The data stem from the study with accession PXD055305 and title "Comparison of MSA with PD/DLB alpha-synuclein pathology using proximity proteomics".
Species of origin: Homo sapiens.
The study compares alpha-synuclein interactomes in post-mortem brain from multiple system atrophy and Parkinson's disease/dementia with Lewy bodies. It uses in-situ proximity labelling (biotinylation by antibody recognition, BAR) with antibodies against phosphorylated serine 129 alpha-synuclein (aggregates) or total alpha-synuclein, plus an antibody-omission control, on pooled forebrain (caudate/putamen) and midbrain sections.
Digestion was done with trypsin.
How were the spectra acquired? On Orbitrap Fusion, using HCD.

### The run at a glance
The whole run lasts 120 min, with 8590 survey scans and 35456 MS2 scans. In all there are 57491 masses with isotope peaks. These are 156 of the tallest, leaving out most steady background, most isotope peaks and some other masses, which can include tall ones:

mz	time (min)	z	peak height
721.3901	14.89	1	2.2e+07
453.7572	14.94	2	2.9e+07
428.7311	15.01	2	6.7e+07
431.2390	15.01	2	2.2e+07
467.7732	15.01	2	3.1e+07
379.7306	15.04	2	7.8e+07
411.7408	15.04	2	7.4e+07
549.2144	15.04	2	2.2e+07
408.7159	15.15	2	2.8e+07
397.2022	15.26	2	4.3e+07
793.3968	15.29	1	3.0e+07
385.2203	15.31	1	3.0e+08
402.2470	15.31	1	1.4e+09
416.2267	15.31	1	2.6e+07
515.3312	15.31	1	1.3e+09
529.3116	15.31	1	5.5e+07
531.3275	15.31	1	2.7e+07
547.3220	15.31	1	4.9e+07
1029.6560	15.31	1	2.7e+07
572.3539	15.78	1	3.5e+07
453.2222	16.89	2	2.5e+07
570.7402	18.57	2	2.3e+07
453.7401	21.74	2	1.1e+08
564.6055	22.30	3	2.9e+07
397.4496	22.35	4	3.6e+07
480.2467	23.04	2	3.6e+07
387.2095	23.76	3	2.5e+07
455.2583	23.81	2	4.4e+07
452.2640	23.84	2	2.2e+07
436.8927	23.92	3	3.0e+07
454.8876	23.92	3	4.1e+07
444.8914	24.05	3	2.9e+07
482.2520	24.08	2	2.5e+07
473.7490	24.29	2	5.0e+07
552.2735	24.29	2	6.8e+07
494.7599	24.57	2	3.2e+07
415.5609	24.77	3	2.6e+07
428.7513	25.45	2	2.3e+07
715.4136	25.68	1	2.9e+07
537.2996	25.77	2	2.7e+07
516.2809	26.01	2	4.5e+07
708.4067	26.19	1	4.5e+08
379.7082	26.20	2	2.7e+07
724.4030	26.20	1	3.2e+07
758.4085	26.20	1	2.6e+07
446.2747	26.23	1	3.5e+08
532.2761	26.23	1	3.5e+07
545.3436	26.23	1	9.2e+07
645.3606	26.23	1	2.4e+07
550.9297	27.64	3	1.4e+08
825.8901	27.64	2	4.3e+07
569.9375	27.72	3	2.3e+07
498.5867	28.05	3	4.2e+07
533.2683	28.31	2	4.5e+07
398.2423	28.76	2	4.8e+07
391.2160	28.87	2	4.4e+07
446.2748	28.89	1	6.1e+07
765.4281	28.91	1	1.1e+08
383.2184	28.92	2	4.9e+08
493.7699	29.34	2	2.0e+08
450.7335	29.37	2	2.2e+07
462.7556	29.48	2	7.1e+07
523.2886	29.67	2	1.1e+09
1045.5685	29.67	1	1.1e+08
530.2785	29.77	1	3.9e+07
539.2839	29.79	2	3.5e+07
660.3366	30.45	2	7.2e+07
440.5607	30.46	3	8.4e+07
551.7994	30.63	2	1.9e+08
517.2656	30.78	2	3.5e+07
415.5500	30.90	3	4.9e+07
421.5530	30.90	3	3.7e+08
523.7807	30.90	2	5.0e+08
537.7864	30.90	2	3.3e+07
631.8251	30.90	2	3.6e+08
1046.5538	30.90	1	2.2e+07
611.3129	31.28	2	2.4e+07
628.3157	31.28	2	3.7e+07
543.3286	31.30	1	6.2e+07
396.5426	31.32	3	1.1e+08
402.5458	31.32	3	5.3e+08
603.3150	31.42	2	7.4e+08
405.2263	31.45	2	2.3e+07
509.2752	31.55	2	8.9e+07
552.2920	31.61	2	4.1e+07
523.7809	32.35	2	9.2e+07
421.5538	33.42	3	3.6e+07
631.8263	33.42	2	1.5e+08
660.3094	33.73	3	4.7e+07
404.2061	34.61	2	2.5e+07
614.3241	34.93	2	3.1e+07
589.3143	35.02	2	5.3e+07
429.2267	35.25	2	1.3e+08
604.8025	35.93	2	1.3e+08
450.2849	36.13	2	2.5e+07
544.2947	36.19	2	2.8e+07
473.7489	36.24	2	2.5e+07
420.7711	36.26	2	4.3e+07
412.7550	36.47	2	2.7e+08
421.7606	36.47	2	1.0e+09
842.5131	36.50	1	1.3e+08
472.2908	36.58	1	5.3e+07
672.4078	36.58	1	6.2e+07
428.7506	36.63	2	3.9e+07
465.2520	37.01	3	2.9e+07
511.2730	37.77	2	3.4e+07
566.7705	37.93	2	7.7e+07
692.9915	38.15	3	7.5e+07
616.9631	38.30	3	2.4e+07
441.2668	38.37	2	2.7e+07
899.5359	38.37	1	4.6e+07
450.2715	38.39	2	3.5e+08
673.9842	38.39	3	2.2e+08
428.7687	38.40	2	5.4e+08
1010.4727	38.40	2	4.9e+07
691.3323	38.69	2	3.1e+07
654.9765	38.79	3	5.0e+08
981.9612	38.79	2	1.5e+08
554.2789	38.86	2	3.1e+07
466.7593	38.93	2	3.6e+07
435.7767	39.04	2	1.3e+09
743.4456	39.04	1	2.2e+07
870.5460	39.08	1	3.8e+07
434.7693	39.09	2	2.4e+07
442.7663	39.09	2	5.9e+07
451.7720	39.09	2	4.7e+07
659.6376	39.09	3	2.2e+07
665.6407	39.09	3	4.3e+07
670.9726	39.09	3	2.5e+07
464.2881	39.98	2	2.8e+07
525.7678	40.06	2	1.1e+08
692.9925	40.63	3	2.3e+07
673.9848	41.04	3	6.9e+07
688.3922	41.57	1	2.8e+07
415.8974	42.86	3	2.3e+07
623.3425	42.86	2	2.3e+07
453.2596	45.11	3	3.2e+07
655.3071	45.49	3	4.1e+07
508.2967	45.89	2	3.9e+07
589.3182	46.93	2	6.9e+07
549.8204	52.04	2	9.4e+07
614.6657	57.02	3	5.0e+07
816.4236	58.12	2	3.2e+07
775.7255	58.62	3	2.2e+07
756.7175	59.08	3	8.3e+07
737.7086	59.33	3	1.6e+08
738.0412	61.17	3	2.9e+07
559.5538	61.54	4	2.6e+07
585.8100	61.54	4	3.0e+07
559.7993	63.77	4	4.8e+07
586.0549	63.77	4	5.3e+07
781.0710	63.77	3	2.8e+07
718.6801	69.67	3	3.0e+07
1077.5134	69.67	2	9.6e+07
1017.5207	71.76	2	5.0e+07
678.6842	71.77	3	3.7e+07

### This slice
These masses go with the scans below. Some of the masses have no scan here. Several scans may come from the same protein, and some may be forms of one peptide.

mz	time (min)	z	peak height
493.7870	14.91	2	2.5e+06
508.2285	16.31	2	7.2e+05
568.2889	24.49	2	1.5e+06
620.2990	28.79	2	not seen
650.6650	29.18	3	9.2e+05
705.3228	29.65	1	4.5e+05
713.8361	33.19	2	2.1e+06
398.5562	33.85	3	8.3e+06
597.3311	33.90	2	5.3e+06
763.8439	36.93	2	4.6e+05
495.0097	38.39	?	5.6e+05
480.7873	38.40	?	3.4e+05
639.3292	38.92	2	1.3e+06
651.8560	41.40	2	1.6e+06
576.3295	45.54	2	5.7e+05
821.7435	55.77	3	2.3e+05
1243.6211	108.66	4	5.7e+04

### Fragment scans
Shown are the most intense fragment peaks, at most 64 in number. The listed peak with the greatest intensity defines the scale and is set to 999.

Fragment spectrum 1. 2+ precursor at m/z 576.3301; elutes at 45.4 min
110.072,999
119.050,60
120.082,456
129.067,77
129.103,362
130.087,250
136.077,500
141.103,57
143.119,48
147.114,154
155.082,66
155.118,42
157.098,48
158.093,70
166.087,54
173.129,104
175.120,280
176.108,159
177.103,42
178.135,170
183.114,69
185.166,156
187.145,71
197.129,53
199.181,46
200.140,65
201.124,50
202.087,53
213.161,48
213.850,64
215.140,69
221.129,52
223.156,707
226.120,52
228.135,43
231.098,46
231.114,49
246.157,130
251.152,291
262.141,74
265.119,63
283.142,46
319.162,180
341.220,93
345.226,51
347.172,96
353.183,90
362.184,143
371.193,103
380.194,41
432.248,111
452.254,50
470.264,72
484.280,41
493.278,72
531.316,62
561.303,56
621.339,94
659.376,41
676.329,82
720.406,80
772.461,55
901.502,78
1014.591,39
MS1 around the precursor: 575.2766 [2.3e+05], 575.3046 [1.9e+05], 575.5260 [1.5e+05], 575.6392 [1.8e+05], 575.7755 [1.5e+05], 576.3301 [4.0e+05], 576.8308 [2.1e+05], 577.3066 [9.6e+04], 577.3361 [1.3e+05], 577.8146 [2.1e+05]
Assignments: y1 +K (147.11), y2 +D (262.14), y3 +G (319.16), y4 +L (432.25), y5 +V (531.32), y6 +Q (659.38), y7 +I (772.46), y8 +E (901.50), y9 +I (1014.59), b2 +HI (251.15), b3 +E (380.19), b4 +I (493.28), b5 +Q (621.34), b6 +V (720.41), y1-H2O (129.10), y1-NH3 (130.09), b3-H2O (362.18), a2 (223.16), internal-VL-CO (185.17), internal-QV-CO (200.14), internal-VL (213.16), internal-QV (228.14), internal-IQV (341.22), internal-EIQ-H2O (353.18), internal-EIQ (371.19), internal-EIQV (470.26), internal-IEIQ (484.28), imm. H (110.07)
Top candidate: HIEIQVLGDK, very high, 99%
From: Propionyl-CoA carboxylase alpha chain, mitochondrial (PCCA, P05165)

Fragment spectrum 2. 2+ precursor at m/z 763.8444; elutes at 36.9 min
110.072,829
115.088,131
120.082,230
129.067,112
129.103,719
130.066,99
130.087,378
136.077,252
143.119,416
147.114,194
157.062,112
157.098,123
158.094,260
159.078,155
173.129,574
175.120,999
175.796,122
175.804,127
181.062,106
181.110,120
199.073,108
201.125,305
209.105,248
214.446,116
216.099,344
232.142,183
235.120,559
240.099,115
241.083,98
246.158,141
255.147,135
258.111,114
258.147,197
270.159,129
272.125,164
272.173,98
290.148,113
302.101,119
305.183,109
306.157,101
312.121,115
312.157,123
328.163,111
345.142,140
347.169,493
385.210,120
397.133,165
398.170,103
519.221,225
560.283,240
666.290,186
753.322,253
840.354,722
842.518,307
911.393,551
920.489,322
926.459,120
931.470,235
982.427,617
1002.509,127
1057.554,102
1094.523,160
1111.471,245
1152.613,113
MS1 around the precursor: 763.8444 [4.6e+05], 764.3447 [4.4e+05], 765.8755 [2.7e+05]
Assignments: y1 +R (175.12), y2 +D(+57.02) (347.17), y4 +GD (519.22), y5 +F (666.29), y6 +S (753.32), y7 +S (840.35), y8 +A (911.39), y9 +A (982.43), y10 +E (1111.47), b2 +LS (201.13), y1-NH3 (158.09), a2 (173.13), internal-EAA (272.13), internal-SQE (345.14), imm. F (120.08)
Top candidate: LSSQEAASSFGDD(+57.02)R, moderate, 65%; alternatively LSSQEAASSFGD(+57.02)DR, very low, 10%
From: Propionyl-CoA carboxylase alpha chain, mitochondrial (PCCA, P05165), if the peptide is right

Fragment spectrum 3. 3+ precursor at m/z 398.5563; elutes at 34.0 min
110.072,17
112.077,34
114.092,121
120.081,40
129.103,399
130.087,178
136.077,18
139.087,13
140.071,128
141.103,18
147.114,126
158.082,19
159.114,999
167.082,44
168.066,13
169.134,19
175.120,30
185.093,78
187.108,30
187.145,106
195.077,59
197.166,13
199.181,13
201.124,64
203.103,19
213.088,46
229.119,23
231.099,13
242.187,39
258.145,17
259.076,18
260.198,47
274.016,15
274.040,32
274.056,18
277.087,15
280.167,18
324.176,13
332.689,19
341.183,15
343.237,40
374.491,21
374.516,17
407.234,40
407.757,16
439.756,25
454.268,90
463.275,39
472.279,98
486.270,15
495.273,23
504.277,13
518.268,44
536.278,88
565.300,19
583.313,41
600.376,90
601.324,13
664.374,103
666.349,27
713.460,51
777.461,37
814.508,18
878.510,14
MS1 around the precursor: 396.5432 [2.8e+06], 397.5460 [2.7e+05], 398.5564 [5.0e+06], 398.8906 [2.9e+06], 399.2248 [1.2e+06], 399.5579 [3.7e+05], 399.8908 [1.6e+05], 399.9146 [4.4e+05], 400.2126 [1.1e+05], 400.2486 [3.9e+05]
Assignments: y1 +K (147.11), y2 +I (260.20), y3 +M(+15.99) (407.23), y4 +E (536.28), y5 +K (664.37), y5++ (332.69), y6 +L (777.46), y7 +T (878.51), y7++ (439.76), y8++ +E (504.28), b2 +SV (187.11), y1-H2O (129.10), y1-NH3 (130.09), y2-H2O (242.19), y3-CH4SO (343.24), y4-CH4SO (472.28), y4-H2O (518.27), y5-CH4SO (600.38), y5-NH3++ (324.18), y6-CH4SO (713.46), y7-CH4SO (814.51), y7-CH4SO++ (407.76), y8-H2O++ (495.27), a2 (159.11), internal-VE-CO (201.12), internal-ET-CO (203.10), internal-ET-H2O (213.09), internal-VE (229.12), internal-ET (231.10), internal-KE (258.15), internal-EM(+15.99)-H2O (259.08), internal-EM(+15.99) (277.09)
Top candidate: SVETLKEM(+15.99)IK, very high, 99%
From: Pyruvate kinase PKM (PKM, P14618)

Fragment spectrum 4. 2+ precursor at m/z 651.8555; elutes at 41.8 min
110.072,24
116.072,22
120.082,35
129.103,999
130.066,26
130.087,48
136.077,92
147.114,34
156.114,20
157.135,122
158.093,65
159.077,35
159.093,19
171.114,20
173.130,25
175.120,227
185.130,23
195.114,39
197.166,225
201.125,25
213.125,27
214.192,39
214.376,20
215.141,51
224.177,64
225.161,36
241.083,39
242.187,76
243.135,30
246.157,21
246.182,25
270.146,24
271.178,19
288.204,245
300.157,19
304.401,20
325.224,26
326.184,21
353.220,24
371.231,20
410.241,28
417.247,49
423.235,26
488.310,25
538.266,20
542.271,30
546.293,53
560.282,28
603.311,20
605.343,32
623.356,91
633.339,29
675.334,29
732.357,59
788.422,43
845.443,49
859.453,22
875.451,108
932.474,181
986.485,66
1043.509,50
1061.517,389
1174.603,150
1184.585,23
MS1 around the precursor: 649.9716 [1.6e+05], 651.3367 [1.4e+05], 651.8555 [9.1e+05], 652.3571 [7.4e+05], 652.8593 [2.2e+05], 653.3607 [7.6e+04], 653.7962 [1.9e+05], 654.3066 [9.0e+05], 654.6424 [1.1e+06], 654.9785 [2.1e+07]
Assignments: y1 +R (175.12), y2 +I (288.20), y3 +E (417.25), y4 +E (546.29), y5 +E (675.33), y7 +KE (932.47), y8 +E (1061.52), y9 +L (1174.60), b2 +KL (242.19), b3 +E (371.23), y1-NH3 (158.09), y2-NH3 (271.18), y8-H2O (1043.51), b2-H2O (224.18), b2-NH3 (225.16), b3-H2O (353.22), a2 (214.19)
Top candidate: KLEKEEEEIR, very high, 99%
From: Nucleoplasmin-2 (NPM2, Q86SE8)

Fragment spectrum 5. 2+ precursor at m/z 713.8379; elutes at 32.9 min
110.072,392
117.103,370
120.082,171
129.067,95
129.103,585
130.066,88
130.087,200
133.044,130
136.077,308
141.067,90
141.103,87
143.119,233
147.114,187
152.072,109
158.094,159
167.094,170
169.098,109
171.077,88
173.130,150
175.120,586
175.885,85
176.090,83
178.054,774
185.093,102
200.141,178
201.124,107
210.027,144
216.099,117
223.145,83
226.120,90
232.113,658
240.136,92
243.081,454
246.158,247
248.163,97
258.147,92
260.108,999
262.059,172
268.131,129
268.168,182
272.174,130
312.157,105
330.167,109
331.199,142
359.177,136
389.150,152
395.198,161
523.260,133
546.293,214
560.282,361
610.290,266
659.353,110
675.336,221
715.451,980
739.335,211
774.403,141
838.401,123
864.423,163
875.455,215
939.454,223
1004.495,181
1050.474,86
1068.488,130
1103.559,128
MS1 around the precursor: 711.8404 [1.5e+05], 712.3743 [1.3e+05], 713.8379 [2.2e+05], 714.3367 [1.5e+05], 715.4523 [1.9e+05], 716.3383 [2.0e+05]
Assignments: y1 +K (147.11), y2 +T (248.16), y3 +M(+15.99) (395.20), y5 +GA (523.26), y6 +S (610.29), y7 +E (739.34), y8 +V (838.40), y9 +T (939.45), y10 +E (1068.49), b2 +VC(+57.02) (260.11), b3 +V (359.18), y1-H2O (129.10), y1-NH3 (130.09), y3-CH4SO (331.20), y6-CH4SO (546.29), y7-CH4SO (675.34), y8-CH4SO (774.40), y9-CH4SO (875.46), y10-CH4SO (1004.50), y10-H2O (1050.47), y11-CH4SO (1103.56), a2 (232.11), internal-SGA (216.10), internal-VET-H2O (312.16), internal-VET (330.17), internal-C(+57.02)VE (389.15), imm. C(cam) (133.04)
Top candidate: VC(+57.02)VETVESGAM(+15.99)TK, very high, 99%
From: Isocitrate dehydrogenase [NADP], mitochondrial (IDH2, P48735)

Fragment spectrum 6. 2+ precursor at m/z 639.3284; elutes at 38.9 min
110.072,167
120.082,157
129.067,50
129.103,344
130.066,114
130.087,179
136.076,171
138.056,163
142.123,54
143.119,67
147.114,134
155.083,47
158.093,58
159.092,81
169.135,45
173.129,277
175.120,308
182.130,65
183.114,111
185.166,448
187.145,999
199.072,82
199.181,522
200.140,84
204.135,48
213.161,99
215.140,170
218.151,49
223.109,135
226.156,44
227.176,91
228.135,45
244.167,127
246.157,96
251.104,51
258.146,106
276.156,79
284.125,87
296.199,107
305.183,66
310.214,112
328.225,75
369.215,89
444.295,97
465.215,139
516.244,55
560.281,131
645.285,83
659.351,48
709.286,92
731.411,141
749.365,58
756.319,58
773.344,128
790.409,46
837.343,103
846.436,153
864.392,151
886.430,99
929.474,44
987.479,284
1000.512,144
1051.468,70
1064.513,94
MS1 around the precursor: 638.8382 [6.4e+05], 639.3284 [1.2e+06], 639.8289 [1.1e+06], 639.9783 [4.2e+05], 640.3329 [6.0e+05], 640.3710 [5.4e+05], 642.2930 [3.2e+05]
Assignments: y1 +R (175.12), y5 (709.29), y6 +Q (837.34), y8 +TL (1051.47), b2 +II (227.18), b3 +T (328.23), y1-NH3 (158.09), y4-CH4SO (516.24), y5-CH4SO (645.29), y6-CH4SO (773.34), y7-CH4SO (886.43), y8-CH4SO (987.48), b3-H2O (310.21), a2 (199.18)
Top candidate: IITLQEEM(+15.99)ER, very high, 99%
From: Protein RUFY3 (RUFY3, Q7L099)

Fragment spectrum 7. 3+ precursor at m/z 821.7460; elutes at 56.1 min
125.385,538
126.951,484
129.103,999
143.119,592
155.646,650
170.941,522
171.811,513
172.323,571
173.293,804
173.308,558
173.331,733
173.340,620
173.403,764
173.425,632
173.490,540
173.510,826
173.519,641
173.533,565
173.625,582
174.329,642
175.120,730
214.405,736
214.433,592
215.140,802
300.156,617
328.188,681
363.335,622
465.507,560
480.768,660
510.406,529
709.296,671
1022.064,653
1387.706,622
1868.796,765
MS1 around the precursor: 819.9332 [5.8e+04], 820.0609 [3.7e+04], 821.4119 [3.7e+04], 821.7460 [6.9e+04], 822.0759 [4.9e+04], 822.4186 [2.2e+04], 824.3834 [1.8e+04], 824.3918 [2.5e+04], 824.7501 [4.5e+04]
Assignments: nothing assigned
Top candidate: no confident match

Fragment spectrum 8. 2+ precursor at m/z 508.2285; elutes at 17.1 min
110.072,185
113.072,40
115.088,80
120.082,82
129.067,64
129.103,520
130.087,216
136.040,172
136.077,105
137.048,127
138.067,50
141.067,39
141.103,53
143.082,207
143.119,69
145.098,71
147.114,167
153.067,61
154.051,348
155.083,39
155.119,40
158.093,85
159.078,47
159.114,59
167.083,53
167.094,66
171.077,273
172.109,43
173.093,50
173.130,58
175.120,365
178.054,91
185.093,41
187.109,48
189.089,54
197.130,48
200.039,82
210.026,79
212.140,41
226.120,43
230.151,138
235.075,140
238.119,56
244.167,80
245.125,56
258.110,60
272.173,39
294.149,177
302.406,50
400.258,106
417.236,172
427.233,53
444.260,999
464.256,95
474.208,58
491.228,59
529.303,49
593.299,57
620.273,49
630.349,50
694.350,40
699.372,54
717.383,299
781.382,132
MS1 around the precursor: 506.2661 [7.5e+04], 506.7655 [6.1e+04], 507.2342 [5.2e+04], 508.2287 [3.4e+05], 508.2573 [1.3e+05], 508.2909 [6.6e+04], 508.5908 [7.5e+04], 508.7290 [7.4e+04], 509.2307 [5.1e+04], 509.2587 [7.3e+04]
Assignments: y1 +K (147.11), y2 +M(+15.99) (294.15), y4 +GL (464.26), y5 +E (593.30), y6 +T (694.35), y7 +S (781.38), b2 +SM(+15.99) (235.08), y1-H2O (129.10), y1-NH3 (130.09), y2-CH4SO (230.15), y4-CH4SO (400.26), y5-CH4SO (529.30), y6-CH4SO (630.35), y7-CH4SO (717.38), b2-CH4SO (171.08), b3-CH4SO (258.11)
Top candidate: SM(+15.99)STEGLM(+15.99)K, high, 90%
From: Citrate synthase, mitochondrial (CS, O75390)

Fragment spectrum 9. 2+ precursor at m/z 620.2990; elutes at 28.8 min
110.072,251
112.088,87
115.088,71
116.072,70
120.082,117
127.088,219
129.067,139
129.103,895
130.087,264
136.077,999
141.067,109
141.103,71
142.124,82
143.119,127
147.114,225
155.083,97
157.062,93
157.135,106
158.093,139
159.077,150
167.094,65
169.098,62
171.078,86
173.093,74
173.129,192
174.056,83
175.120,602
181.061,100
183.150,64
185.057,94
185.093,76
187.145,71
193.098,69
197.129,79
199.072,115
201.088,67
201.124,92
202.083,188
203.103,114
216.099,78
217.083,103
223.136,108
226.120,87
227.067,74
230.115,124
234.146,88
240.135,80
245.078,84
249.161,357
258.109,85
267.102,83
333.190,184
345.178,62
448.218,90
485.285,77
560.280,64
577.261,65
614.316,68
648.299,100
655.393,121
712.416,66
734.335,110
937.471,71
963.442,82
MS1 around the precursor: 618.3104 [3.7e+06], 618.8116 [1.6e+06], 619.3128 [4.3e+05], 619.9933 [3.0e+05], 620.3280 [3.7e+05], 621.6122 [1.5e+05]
Assignments: y1 +K (147.11), y5 (577.26), y6 +A (648.30), y9 +SEV (963.44), y1-H2O (129.10), y1-NH3 (130.09), a2 (249.16), internal-ASG (216.10), imm. Y (136.08)
Top candidate: YLSEVASGD(+57.02)NK, very low, 35%
From: 14-3-3 protein beta/alpha (YWHAB, P31946), if the peptide is right

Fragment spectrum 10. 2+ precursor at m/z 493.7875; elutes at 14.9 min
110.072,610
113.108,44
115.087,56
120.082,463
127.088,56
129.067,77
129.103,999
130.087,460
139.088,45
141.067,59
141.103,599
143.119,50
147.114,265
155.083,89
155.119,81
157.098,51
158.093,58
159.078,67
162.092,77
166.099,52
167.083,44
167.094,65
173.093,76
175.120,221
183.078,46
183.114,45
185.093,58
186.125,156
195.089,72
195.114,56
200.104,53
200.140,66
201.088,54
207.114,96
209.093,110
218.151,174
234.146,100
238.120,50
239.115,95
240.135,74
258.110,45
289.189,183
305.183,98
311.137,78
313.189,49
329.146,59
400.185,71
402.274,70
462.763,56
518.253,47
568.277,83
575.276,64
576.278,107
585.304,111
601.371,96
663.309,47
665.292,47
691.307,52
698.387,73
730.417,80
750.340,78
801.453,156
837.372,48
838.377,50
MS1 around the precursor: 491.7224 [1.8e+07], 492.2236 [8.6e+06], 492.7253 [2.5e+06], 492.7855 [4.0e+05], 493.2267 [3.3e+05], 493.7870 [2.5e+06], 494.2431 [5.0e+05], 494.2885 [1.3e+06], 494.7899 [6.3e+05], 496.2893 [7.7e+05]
Assignments: y1 +K (147.11), y2 +A (218.15), y3 +A (289.19), y4 +L (402.27), b2 +QE (258.11), b3 +A (329.15), b5 +KQ (585.30), b6 +L (698.39), y1-H2O (129.10), y1-NH3 (130.09), y2-H2O (200.14), b3-H2O (311.14), b5-NH3 (568.28), internal-QLA (313.19)
Top candidate: QEAKQLAAK, very high, 99%
From: Interferon-induced, double-stranded RNA-activated protein kinase (EIF2AK2, P19525)

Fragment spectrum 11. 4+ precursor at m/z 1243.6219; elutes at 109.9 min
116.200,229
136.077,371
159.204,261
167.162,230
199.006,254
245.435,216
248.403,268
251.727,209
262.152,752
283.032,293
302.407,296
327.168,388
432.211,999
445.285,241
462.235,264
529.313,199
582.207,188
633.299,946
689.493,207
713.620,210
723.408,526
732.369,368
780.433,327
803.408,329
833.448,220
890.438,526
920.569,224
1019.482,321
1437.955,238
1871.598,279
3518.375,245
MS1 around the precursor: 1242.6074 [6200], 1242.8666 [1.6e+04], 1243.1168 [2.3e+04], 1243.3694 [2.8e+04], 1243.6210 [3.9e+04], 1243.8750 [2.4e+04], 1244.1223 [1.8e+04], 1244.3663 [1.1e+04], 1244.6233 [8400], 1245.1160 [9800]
Assignments: nothing assigned
Top candidate: no confident match

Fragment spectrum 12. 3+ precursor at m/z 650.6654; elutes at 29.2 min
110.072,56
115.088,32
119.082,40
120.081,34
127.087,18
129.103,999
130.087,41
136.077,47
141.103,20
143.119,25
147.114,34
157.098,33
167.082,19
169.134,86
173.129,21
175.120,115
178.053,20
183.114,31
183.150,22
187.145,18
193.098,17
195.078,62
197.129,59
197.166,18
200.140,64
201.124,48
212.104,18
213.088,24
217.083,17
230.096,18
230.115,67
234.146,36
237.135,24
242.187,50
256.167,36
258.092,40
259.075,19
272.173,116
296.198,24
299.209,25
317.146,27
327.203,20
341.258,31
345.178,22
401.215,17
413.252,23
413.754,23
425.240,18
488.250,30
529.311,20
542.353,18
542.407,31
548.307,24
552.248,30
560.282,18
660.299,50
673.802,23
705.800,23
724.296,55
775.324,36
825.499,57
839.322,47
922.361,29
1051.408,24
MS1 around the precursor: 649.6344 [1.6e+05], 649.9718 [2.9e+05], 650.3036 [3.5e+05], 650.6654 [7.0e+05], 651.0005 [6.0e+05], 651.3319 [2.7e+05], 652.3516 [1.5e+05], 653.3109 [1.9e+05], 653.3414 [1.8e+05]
Assignments: y1 +R (175.12), y3++ +M(+15.99)T (212.10), y4 +E (552.25), y6 +GD (724.30), y7 +D (839.32), y12++ (705.80), b2 +IK (242.19), b3 +V (341.26), y4-CH4SO (488.25), y6-CH4SO (660.30), y7-CH4SO (775.32), y8-CH4SO (922.36), y9-CH4SO (1051.41), y12-CH4SO++ (673.80)
Top candidate: IKVAKPVVEM(+15.99)DGDEM(+15.99)TR, high, 90%
From: Isocitrate dehydrogenase [NADP], mitochondrial (IDH2, P48735)
Probable co-eluting peptide: TQSPC(+57.02)FGDDDPAKKEPR/3 at m/z 649.97, with b2 (230.12), y2 (272.17), b3 (317.15), y3 (401.22), y4 (529.31), y7 (825.50)

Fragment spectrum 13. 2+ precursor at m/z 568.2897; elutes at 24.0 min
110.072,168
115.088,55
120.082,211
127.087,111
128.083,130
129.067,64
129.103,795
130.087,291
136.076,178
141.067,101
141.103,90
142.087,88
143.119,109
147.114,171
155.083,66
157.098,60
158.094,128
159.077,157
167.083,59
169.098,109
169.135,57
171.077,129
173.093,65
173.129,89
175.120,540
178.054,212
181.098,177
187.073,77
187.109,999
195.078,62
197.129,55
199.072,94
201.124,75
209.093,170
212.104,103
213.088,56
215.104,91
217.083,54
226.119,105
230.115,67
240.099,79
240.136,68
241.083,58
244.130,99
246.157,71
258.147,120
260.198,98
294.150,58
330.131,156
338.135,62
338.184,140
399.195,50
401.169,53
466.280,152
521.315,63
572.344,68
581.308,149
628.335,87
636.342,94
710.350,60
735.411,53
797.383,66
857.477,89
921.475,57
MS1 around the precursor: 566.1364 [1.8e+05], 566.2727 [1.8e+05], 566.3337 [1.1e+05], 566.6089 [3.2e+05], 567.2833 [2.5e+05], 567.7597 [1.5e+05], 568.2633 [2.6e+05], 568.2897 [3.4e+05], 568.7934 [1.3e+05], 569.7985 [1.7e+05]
Assignments: y1 +K (147.11), y2 +M(+15.99) (294.15), y4 +KV (521.32), y5 +D (636.34), y6 +V (735.41), y8 +DA (921.48), b2 +DV (215.10), b3 +D (330.13), b4 +A (401.17), y1-H2O (129.10), y1-NH3 (130.09), y5-CH4SO (572.34), y8-CH4SO (857.48), a2 (187.11)
Top candidate: DVDAVDKVM(+15.99)K, very high, 99%
From: Protein S100-A1 (S100A1, P23297)

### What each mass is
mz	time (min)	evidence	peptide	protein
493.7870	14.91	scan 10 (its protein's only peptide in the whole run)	QEAKQLAAK	EIF2AK2 (rests on one peptide)
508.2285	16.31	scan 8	SM(+15.99)STEGLM(+15.99)K	CS
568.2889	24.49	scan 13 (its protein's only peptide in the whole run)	DVDAVDKVM(+15.99)K	S100A1 (rests on one peptide)
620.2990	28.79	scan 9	YLSEVASGD(+57.02)NK (only a guess)	YWHAB, if the peptide is right
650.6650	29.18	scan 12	IKVAKPVVEM(+15.99)DGDEM(+15.99)TR	IDH2
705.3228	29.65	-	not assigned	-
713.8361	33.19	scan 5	VC(+57.02)VETVESGAM(+15.99)TK	IDH2
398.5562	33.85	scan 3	SVETLKEM(+15.99)IK	PKM
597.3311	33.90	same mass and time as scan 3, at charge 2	SVETLKEM(+15.99)IK	PKM
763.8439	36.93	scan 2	LSSQEAASSFGDD(+57.02)R (uncertain)	PCCA, if the peptide is right
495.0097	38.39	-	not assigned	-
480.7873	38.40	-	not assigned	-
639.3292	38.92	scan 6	IITLQEEM(+15.99)ER	RUFY3
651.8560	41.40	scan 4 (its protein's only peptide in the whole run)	KLEKEEEEIR	NPM2 (rests on one peptide)
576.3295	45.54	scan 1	HIEIQVLGDK	PCCA
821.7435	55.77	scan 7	not assigned	-
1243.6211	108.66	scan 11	not assigned	-

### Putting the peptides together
- Scans 5 and 12: 2 peptides of Isocitrate dehydrogenase [NADP], mitochondrial (IDH2, P48735). These scans cover residues 44-60 and 401-413 of its 452 residues.